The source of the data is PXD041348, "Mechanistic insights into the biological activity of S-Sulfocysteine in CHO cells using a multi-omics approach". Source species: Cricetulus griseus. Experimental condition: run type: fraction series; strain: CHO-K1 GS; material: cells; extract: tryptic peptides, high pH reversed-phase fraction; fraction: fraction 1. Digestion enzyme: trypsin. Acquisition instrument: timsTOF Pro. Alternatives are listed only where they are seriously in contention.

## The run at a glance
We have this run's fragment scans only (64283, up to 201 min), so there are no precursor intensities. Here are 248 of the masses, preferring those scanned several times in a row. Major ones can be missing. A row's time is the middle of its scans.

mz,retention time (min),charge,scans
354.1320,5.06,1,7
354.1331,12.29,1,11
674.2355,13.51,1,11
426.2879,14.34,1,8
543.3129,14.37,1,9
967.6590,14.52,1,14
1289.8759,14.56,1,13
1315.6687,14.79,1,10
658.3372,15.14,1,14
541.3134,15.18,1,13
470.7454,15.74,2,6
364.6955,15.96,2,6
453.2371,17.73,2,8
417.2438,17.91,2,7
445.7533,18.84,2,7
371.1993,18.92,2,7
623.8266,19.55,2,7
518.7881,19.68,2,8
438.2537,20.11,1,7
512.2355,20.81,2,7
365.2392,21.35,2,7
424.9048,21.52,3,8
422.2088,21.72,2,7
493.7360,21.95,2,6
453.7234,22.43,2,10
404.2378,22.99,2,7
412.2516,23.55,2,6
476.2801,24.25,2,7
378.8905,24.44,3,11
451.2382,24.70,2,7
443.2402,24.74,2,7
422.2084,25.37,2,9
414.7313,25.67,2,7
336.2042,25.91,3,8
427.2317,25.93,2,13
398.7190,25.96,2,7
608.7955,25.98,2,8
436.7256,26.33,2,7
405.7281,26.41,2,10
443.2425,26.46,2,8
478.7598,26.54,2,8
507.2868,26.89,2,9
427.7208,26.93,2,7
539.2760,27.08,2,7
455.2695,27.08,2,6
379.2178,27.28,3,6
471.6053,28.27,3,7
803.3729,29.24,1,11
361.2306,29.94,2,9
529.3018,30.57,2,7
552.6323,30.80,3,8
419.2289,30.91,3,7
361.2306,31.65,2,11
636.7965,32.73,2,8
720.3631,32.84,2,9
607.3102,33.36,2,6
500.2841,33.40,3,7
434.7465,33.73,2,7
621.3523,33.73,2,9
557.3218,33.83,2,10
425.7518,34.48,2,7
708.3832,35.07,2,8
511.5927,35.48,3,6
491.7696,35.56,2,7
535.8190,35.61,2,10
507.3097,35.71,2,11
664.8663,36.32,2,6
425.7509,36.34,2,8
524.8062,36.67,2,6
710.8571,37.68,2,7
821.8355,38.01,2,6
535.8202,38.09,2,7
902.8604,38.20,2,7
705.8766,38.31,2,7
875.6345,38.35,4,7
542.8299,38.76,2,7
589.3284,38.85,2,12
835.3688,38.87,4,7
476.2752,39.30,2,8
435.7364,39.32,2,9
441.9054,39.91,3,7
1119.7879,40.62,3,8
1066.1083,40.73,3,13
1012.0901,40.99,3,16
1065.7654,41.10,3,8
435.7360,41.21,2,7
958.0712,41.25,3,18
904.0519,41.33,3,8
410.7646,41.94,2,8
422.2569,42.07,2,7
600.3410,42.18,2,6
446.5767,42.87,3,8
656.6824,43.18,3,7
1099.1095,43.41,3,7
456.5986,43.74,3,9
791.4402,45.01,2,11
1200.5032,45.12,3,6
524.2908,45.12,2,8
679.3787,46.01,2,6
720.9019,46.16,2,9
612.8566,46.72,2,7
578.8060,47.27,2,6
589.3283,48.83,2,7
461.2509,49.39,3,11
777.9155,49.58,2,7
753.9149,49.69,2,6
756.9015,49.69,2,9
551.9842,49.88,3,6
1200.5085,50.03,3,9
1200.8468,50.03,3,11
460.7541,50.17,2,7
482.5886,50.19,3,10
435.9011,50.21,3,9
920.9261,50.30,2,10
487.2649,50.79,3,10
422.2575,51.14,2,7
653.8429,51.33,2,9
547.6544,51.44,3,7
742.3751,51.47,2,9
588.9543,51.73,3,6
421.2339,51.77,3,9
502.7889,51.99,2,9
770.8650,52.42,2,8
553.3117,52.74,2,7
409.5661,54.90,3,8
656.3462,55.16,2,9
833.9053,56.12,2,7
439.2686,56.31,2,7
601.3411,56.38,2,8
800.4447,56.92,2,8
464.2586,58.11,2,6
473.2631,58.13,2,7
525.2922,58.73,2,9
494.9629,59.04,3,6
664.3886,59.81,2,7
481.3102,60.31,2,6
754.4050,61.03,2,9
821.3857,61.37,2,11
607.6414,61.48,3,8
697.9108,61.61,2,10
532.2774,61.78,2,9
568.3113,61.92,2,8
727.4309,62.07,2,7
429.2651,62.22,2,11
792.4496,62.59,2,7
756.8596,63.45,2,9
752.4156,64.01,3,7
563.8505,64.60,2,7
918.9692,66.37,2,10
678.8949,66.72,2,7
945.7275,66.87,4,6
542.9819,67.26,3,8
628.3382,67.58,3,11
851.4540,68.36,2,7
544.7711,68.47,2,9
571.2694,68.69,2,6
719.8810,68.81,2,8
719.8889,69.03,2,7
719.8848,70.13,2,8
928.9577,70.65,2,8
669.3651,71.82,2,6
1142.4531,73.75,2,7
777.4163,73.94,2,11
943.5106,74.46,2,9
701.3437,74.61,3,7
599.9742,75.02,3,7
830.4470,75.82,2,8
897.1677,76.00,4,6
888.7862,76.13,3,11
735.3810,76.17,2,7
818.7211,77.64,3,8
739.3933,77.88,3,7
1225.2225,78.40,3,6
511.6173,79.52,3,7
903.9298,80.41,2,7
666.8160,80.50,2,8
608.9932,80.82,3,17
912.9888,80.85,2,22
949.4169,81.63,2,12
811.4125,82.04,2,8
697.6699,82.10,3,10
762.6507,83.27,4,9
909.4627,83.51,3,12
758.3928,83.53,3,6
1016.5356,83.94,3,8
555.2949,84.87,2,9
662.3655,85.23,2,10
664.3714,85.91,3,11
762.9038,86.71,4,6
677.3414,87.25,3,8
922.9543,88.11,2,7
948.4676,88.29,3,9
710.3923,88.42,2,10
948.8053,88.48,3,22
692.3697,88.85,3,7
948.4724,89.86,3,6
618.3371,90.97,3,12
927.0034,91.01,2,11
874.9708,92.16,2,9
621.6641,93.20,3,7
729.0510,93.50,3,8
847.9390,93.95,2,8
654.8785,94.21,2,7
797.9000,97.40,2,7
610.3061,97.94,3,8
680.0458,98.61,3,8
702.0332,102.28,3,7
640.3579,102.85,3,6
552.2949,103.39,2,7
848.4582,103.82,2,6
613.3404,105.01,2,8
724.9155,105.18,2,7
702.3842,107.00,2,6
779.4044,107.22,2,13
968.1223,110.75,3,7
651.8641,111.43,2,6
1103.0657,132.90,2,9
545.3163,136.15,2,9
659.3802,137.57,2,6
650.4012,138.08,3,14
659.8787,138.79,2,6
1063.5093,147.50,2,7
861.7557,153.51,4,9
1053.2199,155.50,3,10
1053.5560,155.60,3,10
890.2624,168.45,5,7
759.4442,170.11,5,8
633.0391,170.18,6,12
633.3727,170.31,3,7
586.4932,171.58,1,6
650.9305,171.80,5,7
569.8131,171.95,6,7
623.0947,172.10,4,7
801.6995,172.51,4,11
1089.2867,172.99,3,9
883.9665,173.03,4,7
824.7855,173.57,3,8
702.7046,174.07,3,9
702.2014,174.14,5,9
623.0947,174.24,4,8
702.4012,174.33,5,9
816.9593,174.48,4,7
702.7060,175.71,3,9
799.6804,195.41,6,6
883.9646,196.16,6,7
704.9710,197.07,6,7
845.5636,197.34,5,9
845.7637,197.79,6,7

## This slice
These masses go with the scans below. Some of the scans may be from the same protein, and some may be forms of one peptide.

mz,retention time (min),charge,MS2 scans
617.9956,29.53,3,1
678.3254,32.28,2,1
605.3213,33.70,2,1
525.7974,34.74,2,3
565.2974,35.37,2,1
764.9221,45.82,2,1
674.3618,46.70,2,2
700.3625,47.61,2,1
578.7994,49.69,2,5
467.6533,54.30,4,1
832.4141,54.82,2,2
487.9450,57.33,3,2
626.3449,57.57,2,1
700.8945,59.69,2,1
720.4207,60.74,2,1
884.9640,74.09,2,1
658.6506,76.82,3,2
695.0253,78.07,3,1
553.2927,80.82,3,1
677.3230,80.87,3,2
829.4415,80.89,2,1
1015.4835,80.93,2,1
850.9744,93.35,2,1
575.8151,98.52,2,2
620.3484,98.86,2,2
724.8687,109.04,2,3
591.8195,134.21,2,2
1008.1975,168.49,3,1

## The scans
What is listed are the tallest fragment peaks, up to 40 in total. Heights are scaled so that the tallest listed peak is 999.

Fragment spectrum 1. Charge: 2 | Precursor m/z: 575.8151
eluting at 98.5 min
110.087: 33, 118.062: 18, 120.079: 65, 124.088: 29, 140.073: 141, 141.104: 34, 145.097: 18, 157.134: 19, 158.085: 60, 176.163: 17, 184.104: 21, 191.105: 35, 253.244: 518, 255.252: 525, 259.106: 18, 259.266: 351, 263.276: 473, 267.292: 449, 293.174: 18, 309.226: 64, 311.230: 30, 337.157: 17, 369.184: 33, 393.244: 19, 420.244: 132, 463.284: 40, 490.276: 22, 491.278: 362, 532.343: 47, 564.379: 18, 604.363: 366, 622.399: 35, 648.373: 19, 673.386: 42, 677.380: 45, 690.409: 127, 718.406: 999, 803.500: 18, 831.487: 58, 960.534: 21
Annotation: 191.105: y2; 420.244: b1; 463.284: a2; 491.278: b2; 604.363: b3; 690.409: a4; 718.406: b4; 803.500: a5; 831.487: b5; 960.534: b6
Suggested sequence: [+304.2071]-DALNIETA
Confidence: 98%
Next best: -
Source protein: Annexin (Anxa2, A0A8C2QG32)

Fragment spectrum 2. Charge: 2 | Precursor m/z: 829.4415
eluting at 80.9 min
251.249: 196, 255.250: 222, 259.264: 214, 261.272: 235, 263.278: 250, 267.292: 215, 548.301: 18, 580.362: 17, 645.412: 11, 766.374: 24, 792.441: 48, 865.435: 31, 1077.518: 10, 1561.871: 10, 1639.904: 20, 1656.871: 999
Annotation: 548.301: b3; 580.362: y2; 766.374: b5; 792.441: y4; 865.435: b6; 1077.518: b8; 1656.871: prec
Suggested sequence: [+304.2071]-GADMSVPDEK[+304.2071] picked at isotope +1
Confidence: 85%
Next best: something else (15%)
Source protein: Rabankyrin-5 (Ankfy1, A0A9J7GDE8)

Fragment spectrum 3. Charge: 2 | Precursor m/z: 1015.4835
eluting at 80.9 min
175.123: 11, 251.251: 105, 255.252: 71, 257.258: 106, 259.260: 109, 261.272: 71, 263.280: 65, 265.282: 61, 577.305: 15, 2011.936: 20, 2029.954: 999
Annotation: 577.305: y5; 2029.954: prec
Suggested sequence: [+304.2071]-GDFGEGASQGQDSPAFR
Confidence: 60%
Next best: something else (40%)
Source protein: Translation initiation factor eIF2 assembly protein (I79_001796, G3GVP9), if the peptide is right

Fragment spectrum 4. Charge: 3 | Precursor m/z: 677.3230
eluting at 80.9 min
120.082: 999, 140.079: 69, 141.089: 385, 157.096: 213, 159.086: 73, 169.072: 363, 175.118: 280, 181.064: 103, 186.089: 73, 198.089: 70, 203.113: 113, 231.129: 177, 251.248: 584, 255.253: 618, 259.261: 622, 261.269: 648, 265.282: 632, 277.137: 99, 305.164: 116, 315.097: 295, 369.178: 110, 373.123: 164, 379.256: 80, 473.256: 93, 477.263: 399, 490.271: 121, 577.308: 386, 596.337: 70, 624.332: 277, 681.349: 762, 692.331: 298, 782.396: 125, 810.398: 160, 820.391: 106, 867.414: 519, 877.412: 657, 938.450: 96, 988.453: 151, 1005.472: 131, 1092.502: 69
Annotation: 120.082: Imm-F; 175.118: y1; 477.263: b2; 490.271: y4; 577.308: y5; 596.337: a3; 624.332: b3; 681.349: b4; 692.331: y6; 782.396: a5; 810.398: b5; 820.391: y7; 867.414: b6; 877.412: y8; 938.450: b7; 988.453: y9-17; 1005.472: y9; 1092.502: y10
Suggested sequence: [+304.2071]-GDFGEGASQGQDSPAFR
Confidence: 99%
Next best: -
Source protein: Translation initiation factor eIF2 assembly protein (I79_001796, G3GVP9)

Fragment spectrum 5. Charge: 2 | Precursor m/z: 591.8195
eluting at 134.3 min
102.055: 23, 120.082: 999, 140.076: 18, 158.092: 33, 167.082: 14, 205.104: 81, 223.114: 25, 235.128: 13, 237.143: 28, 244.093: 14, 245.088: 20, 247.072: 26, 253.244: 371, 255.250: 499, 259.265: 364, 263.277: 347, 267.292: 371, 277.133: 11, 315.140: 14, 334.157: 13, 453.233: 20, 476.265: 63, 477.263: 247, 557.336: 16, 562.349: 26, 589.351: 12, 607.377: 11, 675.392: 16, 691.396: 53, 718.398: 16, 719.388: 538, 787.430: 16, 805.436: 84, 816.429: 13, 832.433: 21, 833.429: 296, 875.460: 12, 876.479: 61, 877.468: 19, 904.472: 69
Annotation: 102.055: Imm-E; 120.082: Imm-F; 244.093: internal EN; 477.263: b2; 562.349: a3; 691.396: a4; 719.388: b4; 805.436: a5; 833.429: b5; 876.479: a6; 904.472: b6
Suggested sequence: [+304.2071]-GDLENAFL
Confidence: 85%
Next best: something else (15%)
Source protein: Annexin (Anxa2, A0A8C2QG32)

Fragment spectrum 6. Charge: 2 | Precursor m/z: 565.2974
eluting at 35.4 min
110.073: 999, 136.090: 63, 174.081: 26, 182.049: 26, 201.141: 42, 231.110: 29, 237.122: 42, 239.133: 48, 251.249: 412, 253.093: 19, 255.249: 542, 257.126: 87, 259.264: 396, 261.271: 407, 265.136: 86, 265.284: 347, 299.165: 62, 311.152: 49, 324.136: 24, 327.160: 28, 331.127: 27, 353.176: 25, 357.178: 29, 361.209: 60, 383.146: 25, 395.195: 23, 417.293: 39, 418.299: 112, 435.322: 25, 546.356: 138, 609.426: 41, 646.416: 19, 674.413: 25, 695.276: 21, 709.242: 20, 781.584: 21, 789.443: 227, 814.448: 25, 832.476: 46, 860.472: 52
Annotation: 110.073: Imm-H; 253.093: y2-17; 418.299: b1; 546.356: b2; 646.416: a3; 674.413: b3; 695.276: y6-17; 789.443: b4; 860.472: b5
Suggested sequence: [+304.2071]-LQQDAHN
Confidence: 95%
Next best: -
Source protein: Suprabasin (Sbsn, A0A9J7K1L0)

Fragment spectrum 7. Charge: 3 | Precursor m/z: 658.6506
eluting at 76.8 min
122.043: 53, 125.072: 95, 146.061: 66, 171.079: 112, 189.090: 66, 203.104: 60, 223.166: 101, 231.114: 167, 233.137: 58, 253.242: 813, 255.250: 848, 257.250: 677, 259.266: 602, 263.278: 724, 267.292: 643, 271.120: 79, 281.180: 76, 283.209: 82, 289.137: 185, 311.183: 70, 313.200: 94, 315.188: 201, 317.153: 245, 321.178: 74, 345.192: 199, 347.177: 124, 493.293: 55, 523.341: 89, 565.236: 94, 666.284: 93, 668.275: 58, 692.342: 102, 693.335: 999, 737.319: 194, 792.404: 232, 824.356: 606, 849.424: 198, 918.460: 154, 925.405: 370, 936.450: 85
Annotation: 493.293: a2; 565.236: y4; 666.284: y5; 693.335: b4; 737.319: y6; 792.404: b5; 824.356: y7; 849.424: b6; 918.460: b7-18; 925.405: y8; 936.450: b7
Suggested sequence: [+304.2071]-SEGDVGSLTSATEC[+57.0215]TR
Confidence: 99%
Next best: -
Source protein: Ubiquitin carboxyl-terminal hydrolase 16 (Usp16, G3GT04)

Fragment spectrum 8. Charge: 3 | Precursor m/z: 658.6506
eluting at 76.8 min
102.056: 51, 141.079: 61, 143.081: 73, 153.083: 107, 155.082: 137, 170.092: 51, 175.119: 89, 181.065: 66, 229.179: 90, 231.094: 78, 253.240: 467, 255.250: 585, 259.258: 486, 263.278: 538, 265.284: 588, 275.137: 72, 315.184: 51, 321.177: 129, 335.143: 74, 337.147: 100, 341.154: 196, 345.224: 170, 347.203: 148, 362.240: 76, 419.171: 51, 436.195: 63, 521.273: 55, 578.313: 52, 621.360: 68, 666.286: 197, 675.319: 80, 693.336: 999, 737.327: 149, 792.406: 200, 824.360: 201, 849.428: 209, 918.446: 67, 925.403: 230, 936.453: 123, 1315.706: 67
Same precursor as scan 7 and at about the same time. Recurring here: that scan's b4, b5, b6, b7, y5, y6, y7 and y8.
Annotation: 102.056: Imm-E; 175.119: y1; 419.171: y3-17; 436.195: y3; 578.313: b3; 666.286: y5; 675.319: b4-18; 693.336: b4; 737.327: y6; 792.406: b5; 824.360: y7; 849.428: b6; 918.446: b7-18; 925.403: y8; 936.453: b7
Suggested sequence: [+304.2071]-SEGDVGSLTSATEC[+57.0215]TR
Confidence: 99%
Next best: -
Source protein: Ubiquitin carboxyl-terminal hydrolase 16 (Usp16, G3GT04)

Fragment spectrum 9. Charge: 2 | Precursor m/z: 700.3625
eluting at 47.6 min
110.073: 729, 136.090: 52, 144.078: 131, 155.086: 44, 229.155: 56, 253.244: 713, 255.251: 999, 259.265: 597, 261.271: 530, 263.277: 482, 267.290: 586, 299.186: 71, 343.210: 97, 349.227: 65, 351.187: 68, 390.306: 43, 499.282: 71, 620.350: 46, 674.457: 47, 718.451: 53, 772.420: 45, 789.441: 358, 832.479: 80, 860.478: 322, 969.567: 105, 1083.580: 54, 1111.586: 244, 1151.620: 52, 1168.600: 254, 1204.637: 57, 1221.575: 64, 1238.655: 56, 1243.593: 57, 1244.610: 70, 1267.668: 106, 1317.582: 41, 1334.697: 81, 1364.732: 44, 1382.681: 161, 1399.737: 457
Annotation: 110.073: Imm-H; 390.306: a1; 772.420: b4-17; 789.441: b4; 832.479: a5; 860.478: b5; 1083.580: a7; 1111.586: b7; 1168.600: b8; 1267.668: b9
Suggested sequence: [+304.2071]-LQQDAHNGVN
Confidence: 98%
Next best: -
Source protein: Suprabasin (Sbsn, A0A9J7K1L0)

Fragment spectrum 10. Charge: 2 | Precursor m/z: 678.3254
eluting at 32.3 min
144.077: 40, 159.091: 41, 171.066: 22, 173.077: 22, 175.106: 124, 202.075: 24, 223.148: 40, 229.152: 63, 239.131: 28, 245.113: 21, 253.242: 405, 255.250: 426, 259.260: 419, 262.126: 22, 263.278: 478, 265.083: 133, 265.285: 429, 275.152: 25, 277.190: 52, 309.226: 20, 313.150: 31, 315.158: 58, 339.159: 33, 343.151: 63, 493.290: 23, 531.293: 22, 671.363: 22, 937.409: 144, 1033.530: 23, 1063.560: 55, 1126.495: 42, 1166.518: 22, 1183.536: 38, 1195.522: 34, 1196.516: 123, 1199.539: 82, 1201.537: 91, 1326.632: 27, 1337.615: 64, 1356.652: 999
Annotation: no assignments
Suggested sequence: no reliable match

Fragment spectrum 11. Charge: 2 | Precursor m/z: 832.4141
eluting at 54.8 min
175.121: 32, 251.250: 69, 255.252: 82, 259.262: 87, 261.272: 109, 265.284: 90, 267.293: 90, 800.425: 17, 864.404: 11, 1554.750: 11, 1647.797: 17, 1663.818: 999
Annotation: 175.121: y1; 800.425: y7; 864.404: b6; 1663.818: prec
Suggested sequence: [+304.2071]-ESNGGDQVPSVDR
Confidence: 60%
Next best: something else (40%)
Source protein: Dual specificity protein phosphatase 19 (Dusp19, G3H8H2), if the peptide is right

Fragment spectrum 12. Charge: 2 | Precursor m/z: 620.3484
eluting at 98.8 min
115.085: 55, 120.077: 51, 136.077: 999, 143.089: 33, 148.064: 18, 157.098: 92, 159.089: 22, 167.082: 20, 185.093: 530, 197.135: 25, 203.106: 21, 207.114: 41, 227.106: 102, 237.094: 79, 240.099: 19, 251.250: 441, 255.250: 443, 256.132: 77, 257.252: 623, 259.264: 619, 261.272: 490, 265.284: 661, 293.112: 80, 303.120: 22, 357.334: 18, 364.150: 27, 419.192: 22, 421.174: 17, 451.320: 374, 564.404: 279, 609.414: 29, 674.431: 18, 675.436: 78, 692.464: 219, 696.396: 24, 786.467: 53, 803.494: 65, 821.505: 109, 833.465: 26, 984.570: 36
Annotation: 136.077: Imm-Y; 157.098: a2; 167.082: b2-18; 185.093: b2; 256.132: b3; 293.112: internal YE; 364.150: internal AYE; 419.192: b4; 421.174: internal YEQ; 451.320: y1; 564.404: y2; 675.436: y3-17; 692.464: y3; 803.494: y4-18; 821.505: y4; 984.570: y5
Suggested sequence: [+42.0106]-AAAYEQLK[+304.2071]
Confidence: 99%
Next best: -
Source protein: Phosphatidylinositol-3-phosphatase SAC1 (Sacm1l, A0A8C2LW02)

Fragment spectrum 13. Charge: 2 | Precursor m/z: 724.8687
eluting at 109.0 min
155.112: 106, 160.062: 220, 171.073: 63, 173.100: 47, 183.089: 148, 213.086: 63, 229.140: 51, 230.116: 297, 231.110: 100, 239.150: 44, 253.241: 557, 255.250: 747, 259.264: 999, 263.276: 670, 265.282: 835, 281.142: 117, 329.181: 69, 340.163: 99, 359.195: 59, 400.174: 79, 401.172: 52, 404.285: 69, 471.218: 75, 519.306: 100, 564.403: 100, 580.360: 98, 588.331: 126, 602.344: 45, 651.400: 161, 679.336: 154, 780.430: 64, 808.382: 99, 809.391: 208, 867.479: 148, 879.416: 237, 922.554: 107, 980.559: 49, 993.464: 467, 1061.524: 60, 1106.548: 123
Annotation: 213.086: y2-17; 230.116: y2; 404.285: b1; 519.306: b2; 679.336: b3; 808.382: b4; 879.416: b5; 993.464: b6; 1106.548: b7
Suggested sequence: [+304.2071]-VDC[+57.0215]EANLIPN
Confidence: 99%
Next best: -
Source protein: Endoplasmic reticulum protein SC65 (A0A8C2LJZ2)

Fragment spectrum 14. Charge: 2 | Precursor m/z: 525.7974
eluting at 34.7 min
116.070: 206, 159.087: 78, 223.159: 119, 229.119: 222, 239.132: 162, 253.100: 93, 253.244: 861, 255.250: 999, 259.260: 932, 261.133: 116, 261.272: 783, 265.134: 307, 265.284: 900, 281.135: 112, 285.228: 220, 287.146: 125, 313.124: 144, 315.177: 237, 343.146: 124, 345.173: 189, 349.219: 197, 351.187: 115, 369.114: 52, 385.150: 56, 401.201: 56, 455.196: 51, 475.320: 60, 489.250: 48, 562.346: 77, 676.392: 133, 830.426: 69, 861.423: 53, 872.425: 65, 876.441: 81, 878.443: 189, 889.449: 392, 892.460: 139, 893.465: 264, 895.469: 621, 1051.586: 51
Annotation: 475.320: b2; 489.250: y4; 562.346: b3; 676.392: b4
Suggested sequence: [+304.2071]-GLSNAER
Confidence: 90%
Next best: -
Source protein: Suprabasin (Sbsn, A0A9J7K1L0)

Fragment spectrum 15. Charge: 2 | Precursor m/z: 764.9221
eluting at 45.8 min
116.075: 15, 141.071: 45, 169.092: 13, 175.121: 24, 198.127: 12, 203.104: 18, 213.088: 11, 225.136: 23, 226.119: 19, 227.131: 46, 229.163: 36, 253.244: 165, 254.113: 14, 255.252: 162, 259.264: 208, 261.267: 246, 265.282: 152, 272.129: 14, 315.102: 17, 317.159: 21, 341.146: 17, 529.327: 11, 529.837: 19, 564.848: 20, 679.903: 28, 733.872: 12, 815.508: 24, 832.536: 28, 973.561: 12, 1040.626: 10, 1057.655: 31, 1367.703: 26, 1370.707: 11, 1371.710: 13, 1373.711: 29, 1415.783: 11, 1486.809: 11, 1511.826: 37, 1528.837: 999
Annotation: 175.121: y1; 254.113: b3-18; 272.129: b3; 529.327: y6(2+); 564.848: y7(2+); 679.903: y9(2+); 815.508: y4-17; 832.536: y4; 1040.626: y6-17; 1057.655: y6; 1415.783: y10
Suggested sequence: [+42.0106]-AGTEAPQPQK[+304.2071]R
Confidence: 90%
Next best: -
Source protein: tRNA (guanine-N(7)-)-methyltransferase (Mettl1, A0A9J7F300)

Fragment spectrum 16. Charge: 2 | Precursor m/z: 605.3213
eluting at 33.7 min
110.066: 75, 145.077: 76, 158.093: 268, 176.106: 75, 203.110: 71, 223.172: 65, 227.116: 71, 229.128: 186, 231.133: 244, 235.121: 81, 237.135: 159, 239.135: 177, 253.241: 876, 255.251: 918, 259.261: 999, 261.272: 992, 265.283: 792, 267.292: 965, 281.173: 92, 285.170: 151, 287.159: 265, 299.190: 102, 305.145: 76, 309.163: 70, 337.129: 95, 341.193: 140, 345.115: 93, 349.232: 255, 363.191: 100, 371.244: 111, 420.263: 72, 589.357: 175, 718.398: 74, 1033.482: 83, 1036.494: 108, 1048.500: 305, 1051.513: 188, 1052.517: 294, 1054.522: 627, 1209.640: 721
Annotation: 158.093: y1-17; 589.357: b3; 718.398: b4; 1209.640: prec
Suggested sequence: [+304.2071]-NVAEESTR
Confidence: 90%
Next best: -
Source protein: Ubiquitin carboxyl-terminal hydrolase 16 (Usp16, G3GT04)

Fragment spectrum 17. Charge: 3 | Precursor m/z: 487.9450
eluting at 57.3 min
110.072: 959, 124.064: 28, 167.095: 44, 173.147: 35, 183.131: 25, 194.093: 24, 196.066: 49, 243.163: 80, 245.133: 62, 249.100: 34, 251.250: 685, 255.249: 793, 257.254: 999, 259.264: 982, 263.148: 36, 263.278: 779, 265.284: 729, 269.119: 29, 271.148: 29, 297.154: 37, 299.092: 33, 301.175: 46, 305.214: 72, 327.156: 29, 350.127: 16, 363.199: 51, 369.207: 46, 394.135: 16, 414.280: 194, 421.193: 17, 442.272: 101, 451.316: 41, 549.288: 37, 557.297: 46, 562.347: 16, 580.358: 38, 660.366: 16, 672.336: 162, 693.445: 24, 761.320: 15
Annotation: 110.072: Imm-H; 305.214: tag ion; 414.280: a1; 442.272: b1; 451.316: y1; 557.297: b2; 562.347: y2-18; 580.358: y2; 672.336: b3; 693.445: y3
Suggested sequence: [+304.2071]-HDDPIEK[+304.2071]
Confidence: 85%
Next best: something else (15%)
Source protein: Suprabasin (Sbsn, A0A9J7K1L0)

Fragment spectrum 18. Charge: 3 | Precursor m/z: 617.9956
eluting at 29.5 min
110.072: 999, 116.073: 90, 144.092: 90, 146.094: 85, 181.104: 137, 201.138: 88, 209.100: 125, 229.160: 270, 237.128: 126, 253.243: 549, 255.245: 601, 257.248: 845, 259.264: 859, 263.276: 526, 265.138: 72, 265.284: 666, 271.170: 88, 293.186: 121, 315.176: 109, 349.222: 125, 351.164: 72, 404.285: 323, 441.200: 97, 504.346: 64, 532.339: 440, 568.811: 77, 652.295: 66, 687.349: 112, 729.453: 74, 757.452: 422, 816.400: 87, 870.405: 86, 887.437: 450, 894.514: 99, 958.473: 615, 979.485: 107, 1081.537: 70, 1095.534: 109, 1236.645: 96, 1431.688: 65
Annotation: 110.072: Imm-H; 404.285: b1; 504.346: a2; 532.339: b2; 687.349: y5; 757.452: b4; 816.400: y6; 870.405: y7-17; 887.437: y7; 894.514: b5; 958.473: y8; 1095.534: y9; 1431.688: y12-17
Suggested sequence: [+304.2071]-VQPQHAAEQQQQR
Confidence: 99%
Next best: -
Source protein: Protein transport protein Sec31A (Sec31a, A0A9J7KCA8)

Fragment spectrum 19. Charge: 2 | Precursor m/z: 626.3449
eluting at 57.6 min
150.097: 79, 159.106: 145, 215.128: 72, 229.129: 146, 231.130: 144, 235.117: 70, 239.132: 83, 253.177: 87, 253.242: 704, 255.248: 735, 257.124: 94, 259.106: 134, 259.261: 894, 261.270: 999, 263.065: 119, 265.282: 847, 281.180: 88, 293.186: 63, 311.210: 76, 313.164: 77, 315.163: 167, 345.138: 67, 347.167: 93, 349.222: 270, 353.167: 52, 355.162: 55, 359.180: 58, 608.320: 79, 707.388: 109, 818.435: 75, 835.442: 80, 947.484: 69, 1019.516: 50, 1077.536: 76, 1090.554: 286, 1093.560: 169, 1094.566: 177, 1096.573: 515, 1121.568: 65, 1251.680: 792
Annotation: 608.320: b3; 707.388: b4; 818.435: y7; 835.442: b5; 1251.680: prec
Suggested sequence: [+304.2071]-ESSVQELR
Confidence: 90%
Next best: -
Source protein: WD repeat-containing protein 44 (Wdr44, A0A8C2MV02)

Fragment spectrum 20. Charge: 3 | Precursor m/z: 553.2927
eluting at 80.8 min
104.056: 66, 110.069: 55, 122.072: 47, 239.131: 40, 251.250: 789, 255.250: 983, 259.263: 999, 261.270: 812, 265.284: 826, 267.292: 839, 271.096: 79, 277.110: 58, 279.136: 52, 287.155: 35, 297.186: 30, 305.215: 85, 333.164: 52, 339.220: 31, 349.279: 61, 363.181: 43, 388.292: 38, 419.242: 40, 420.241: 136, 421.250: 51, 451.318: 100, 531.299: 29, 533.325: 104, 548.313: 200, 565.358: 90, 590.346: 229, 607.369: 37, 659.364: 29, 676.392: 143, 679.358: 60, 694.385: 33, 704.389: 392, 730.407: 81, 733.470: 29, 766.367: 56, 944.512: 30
Annotation: 305.215: tag ion; 420.241: b1; 451.318: y1; 533.325: b2; 565.358: y2; 590.346: b3; 676.392: y3-18; 704.389: b4
Suggested sequence: [+304.2071]-DLGNMEENK[+304.2071]
Confidence: 99%
Next best: -
Source protein: CD166 antigen (Alcam, A0A9J7FWE8)

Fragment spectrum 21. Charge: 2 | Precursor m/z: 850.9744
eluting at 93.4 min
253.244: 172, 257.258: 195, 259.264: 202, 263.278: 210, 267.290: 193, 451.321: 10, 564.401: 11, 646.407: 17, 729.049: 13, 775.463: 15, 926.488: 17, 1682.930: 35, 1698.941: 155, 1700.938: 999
Annotation: 451.321: y1; 564.401: y2; 646.407: b3; 926.488: y5; 1700.938: prec
Suggested sequence: [+304.2071]-EIVESC[+57.0215]DLK[+304.2071]
Confidence: 90%
Next best: -
Source protein: Protein transport protein Sec31A (Sec31a, A0A9J7KCA8)

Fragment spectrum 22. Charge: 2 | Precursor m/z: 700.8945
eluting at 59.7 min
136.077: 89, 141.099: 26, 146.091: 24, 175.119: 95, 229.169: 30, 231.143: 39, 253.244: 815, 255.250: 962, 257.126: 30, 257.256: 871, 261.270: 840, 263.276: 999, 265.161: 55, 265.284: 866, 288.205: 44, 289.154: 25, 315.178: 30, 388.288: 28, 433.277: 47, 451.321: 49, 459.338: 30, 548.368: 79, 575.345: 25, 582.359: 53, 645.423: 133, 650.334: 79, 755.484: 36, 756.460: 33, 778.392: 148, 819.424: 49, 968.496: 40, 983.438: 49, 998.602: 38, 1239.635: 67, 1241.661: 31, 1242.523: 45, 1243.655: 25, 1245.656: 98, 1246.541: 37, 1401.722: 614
Annotation: 433.277: b1; 451.321: y1; 575.345: b3; 582.359: y2; 819.424: b5; 968.496: y6
Suggested sequence: [+304.2071]-QAAEDMK[+304.2071]
Confidence: 90%
Next best: -
Source protein: Fatty acid desaturase 3 (Fads3, G3IEF4)
Probably mixed in: [+304.2071]-SEEQPTQPQQPPK[+304.2071]/3 at m/z 701.39, with 645.423: y3; 650.334: b3; 778.392: b4; 998.602: y6

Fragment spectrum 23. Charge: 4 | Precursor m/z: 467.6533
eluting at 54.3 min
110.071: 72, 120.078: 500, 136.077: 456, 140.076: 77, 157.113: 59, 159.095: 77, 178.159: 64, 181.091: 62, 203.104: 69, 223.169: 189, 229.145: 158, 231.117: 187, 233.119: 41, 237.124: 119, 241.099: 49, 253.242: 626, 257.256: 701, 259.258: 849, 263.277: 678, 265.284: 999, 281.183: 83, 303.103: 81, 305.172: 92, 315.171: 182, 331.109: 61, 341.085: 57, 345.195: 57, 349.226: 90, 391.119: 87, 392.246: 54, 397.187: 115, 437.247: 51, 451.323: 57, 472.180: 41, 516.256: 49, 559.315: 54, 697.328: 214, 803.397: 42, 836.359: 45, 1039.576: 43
Annotation: no assignments
Suggested sequence: no peptide assigned

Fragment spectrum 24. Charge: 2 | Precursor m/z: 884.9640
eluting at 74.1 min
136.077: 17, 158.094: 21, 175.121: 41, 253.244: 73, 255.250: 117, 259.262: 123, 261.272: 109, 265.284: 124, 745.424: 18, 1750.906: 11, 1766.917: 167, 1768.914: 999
Annotation: 136.077: Imm-Y; 158.094: y1-17; 175.121: y1; 745.424: y6; 1768.914: prec
Suggested sequence: [+304.2071]-GYQQQDSQELLR
Confidence: 60%
Next best: something else (40%)
Source protein: Ubiquitin carboxyl-terminal hydrolase 16 (Usp16, G3GT04), if the peptide is right

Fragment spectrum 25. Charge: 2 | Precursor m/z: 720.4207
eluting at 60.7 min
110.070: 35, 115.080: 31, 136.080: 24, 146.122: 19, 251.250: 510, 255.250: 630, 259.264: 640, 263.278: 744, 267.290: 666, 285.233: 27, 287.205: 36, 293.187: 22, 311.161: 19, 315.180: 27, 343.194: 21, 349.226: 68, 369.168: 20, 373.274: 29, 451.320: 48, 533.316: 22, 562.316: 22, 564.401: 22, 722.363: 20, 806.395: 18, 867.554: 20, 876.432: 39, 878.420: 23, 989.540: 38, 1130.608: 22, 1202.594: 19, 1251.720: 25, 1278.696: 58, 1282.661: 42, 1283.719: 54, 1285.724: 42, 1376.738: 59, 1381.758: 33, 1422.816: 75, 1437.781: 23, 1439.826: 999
Annotation: 451.320: y1; 562.316: b2; 564.401: y2; 876.432: b5; 989.540: b6; 1439.826: prec
Suggested sequence: [+304.2071]-QENEALK[+304.2071]
Confidence: 90%
Next best: -
Source protein: TNFAIP3-interacting protein 1 (Tnip1, A0A8C2N1L1)

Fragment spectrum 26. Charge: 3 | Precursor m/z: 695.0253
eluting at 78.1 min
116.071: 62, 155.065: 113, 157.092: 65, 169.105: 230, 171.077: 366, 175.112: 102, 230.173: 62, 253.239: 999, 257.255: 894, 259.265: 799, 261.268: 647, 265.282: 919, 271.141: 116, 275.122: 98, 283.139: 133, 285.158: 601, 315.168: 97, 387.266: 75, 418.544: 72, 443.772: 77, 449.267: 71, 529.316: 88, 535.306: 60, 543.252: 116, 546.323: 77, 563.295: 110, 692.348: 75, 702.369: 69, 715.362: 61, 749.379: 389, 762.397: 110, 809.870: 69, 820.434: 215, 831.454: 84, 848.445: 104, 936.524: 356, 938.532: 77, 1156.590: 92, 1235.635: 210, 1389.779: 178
Annotation: 449.267: b2; 692.348: b4; 749.379: b5; 848.445: b6; 936.524: y10; 1235.635: y13
Suggested sequence: [+304.2071]-SGDQGVP[+15.9949]GEP[+15.9949]GAVGPLGPR
Confidence: 25%
Next best: [+304.2071]-SGDQGVP[+15.9949]GEPGAVGPLGP[+15.9949]R (10%); something else (65%)
Source protein: Collagen alpha-2(V) chain isoform X2 (LOC100759871, A0A8C2M1I7), if the peptide is right

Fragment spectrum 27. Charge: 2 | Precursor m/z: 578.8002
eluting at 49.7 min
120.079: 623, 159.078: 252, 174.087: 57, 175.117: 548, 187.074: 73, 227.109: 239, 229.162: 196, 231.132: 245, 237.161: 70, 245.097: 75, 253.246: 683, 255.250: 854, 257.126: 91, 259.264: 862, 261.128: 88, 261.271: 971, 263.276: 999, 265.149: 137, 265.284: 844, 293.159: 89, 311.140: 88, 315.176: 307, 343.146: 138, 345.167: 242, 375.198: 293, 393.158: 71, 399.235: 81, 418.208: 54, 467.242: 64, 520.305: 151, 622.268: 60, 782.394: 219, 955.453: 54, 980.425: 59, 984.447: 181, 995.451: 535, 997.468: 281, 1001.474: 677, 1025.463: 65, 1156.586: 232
Annotation: 120.079: Imm-F; 175.117: y1; 375.198: y3; 520.305: b2; 782.394: b4; 1156.586: prec
Suggested sequence: [+304.2071]-TNFDAER
Confidence: 30%
Next best: something else (70%)
Source protein: Annexin (Anxa2, A0A8C2QG32), if the peptide is right

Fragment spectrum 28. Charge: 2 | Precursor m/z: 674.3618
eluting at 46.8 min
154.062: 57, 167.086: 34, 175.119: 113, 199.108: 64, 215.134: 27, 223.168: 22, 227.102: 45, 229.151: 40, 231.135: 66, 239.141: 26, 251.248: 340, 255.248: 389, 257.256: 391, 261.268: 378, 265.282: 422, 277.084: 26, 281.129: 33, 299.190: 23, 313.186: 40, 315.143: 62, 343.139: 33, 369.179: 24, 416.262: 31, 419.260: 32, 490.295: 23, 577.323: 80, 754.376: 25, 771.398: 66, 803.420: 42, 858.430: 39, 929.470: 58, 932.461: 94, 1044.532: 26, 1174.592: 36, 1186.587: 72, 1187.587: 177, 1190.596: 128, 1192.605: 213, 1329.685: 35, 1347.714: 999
Annotation: 175.119: y1; 416.262: y3; 419.260: b1; 490.295: b2; 577.323: b3; 754.376: y6-17; 771.398: y6; 803.420: b5; 858.430: y7; 929.470: y8; 932.461: b6; 1347.714: prec
Suggested sequence: [+304.2071]-NASPEEIQR
Confidence: 90%
Next best: -
Source protein: Nuclear RNA export factor 1 (H671_3g9643, G3II27)

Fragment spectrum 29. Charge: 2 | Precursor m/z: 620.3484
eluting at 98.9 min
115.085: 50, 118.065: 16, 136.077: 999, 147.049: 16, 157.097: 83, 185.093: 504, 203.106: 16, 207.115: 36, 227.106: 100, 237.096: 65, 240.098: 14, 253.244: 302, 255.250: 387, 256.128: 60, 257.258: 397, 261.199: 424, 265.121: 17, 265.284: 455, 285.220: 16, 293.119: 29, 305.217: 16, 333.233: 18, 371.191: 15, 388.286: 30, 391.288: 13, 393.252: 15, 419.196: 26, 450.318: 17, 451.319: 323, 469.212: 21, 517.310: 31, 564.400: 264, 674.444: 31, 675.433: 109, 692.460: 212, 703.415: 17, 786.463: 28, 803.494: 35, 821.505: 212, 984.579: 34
Same precursor as scan 12 and at about the same time. Recurring here: scan 12's b2, b3, b4, y1, y2, y3, y4 and y5.
Annotation: 136.077: Imm-Y; 157.097: a2; 185.093: b2; 256.128: b3; 371.191: internal EQL; 419.196: b4; 451.319: y1; 564.400: y2; 675.433: y3-17; 692.460: y3; 803.494: y4-18; 821.505: y4; 984.579: y5
Suggested sequence: [+42.0106]-AAAYEQLK[+304.2071]
Confidence: 99%
Next best: -
Source protein: Phosphatidylinositol-3-phosphatase SAC1 (Sacm1l, A0A8C2LW02)

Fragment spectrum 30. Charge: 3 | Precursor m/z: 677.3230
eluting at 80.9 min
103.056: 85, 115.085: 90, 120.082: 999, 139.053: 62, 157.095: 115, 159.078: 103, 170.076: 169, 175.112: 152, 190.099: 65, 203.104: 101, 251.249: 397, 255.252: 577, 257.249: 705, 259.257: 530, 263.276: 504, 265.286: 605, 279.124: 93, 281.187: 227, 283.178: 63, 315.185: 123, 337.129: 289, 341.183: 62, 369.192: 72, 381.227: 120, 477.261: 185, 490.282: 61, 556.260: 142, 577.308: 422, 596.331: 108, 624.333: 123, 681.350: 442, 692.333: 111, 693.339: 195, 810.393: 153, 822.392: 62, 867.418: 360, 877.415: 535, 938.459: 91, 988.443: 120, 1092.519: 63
The same precursor as scan 4 and at about the same time. The peaks in common include scan 4's b5, b6, b7, y4, y5, y6, y8 and y10.
Annotation: 120.082: Imm-F; 477.261: b2; 490.282: y4; 577.308: y5; 596.331: a3; 624.333: b3; 681.350: b4; 692.333: y6; 810.393: b5; 867.418: b6; 877.415: y8; 938.459: b7; 988.443: y9-17; 1092.519: y10
Suggested sequence: [+304.2071]-GDFGEGASQGQDSPAFR
Confidence: 99%
Next best: -
Source protein: Translation initiation factor eIF2 assembly protein (I79_001796, G3GVP9)

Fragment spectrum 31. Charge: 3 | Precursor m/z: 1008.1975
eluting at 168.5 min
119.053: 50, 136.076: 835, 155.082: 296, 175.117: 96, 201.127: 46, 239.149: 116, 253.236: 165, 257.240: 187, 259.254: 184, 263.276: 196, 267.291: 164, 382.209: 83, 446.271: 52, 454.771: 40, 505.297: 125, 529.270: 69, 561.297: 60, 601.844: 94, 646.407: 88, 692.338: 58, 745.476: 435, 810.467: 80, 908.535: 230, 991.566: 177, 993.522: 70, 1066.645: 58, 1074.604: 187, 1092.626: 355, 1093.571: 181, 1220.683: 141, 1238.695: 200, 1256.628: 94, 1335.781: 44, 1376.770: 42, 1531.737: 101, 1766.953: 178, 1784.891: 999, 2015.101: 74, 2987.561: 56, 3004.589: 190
Annotation: 136.076: Imm-Y; 155.082: internal PG; 175.117: y1; 382.209: internal QPGV; 446.271: y4; 561.297: y5; 646.407: b3; 692.338: internal PGVQFY; 745.476: b4; 908.535: b5; 991.566: b6-18; 1092.626: b7-18; 1093.571: y10; 1220.683: b8-18; 1238.695: b8; 1256.628: y11; 1531.737: y13; 1766.953: b13; 1784.891: y16
Suggested sequence: [+304.2071]-VLEVYTTQPGVQFYTGNFLDGTLR
Confidence: 90%
Next best: -
Source protein: Aldose 1-epimerase (Galm, G3HSZ6)

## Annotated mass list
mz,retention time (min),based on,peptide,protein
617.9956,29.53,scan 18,[+304.2071]-VQPQHAAEQQQQR,Sec31a
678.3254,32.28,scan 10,unknown,-
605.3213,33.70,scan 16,[+304.2071]-NVAEESTR,Usp16
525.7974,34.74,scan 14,[+304.2071]-GLSNAER,Sbsn
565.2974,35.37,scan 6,[+304.2071]-LQQDAHN,Sbsn
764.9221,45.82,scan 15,[+42.0106]-AGTEAPQPQK[+304.2071]R,Mettl1
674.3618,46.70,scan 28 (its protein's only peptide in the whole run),[+304.2071]-NASPEEIQR,Nuclear RNA export factor 1 (G3II27) (rests on one peptide)
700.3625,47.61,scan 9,[+304.2071]-LQQDAHNGVN,Sbsn
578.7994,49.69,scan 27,[+304.2071]-TNFDAER (only a guess),"Anxa2, if the peptide is right"
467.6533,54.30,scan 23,unknown,-
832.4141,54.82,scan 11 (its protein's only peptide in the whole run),[+304.2071]-ESNGGDQVPSVDR (uncertain),"Dusp19, if the peptide is right (rests on one peptide)"
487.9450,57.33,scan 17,[+304.2071]-HDDPIEK[+304.2071],Sbsn
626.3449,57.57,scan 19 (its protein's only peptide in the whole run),[+304.2071]-ESSVQELR,Wdr44 (rests on one peptide)
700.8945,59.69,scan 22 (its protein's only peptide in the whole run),[+304.2071]-QAAEDMK[+304.2071],Fads3 (rests on one peptide)
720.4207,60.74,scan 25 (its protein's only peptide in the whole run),[+304.2071]-QENEALK[+304.2071],Tnip1 (rests on one peptide)
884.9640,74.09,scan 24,[+304.2071]-GYQQQDSQELLR (uncertain),"Usp16, if the peptide is right"
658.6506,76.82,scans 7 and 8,[+304.2071]-SEGDVGSLTSATEC[+57.0215]TR,Usp16
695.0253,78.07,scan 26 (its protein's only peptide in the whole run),[+304.2071]-SGDQGVP[+15.9949]GEP[+15.9949]GAVGPLGPR (only a guess),"Collagen alpha-2(V) chain isoform X2 (A0A8C2M1I7), if the peptide is right (rests on one peptide)"
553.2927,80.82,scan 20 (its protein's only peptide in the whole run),[+304.2071]-DLGNMEENK[+304.2071],Alcam (rests on one peptide)
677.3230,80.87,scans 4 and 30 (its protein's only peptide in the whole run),[+304.2071]-GDFGEGASQGQDSPAFR,Translation initiation factor eIF2 assembly protein (G3GVP9) (rests on one peptide)
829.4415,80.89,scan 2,[+304.2071]-GADMSVPDEK[+304.2071] picked at isotope +1,Ankfy1
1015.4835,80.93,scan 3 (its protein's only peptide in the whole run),[+304.2071]-GDFGEGASQGQDSPAFR (uncertain),"Translation initiation factor eIF2 assembly protein (G3GVP9), if the peptide is right (rests on one peptide)"
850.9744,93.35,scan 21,[+304.2071]-EIVESC[+57.0215]DLK[+304.2071],Sec31a
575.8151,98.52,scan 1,[+304.2071]-DALNIETA,Anxa2
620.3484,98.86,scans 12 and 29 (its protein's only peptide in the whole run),[+42.0106]-AAAYEQLK[+304.2071],Sacm1l (rests on one peptide)
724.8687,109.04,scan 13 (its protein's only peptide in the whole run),[+304.2071]-VDC[+57.0215]EANLIPN,Endoplasmic reticulum protein SC65 (A0A8C2LJZ2) (rests on one peptide)
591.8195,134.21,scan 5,[+304.2071]-GDLENAFL,Anxa2
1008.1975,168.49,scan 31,[+304.2071]-VLEVYTTQPGVQFYTGNFLDGTLR,Galm

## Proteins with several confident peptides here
- Scans 1 and 5: 2 peptides of Annexin (Anxa2, A0A8C2QG32). These scans cover residues 38-45 and 250-257 of its 339 residues. Scan 27 may belong here too.
- Scans 6, 9, 14 and 17: 4 peptides of Suprabasin (Sbsn, A0A9J7K1L0). These scans cover residues 25-31, 39-45 and 521-530 of its 587 residues.
- Scans 7, 8 and 16: 2 peptides of Ubiquitin carboxyl-terminal hydrolase 16 (Usp16, G3GT04). These scans cover residues 539-554 and 731-738 of its 823 residues. Scan 24 may belong here too.
- Scans 18 and 21: 2 peptides of Protein transport protein Sec31A (Sec31a, A0A9J7KCA8). These scans cover residues 412-424 and 639-647 of its 1250 residues.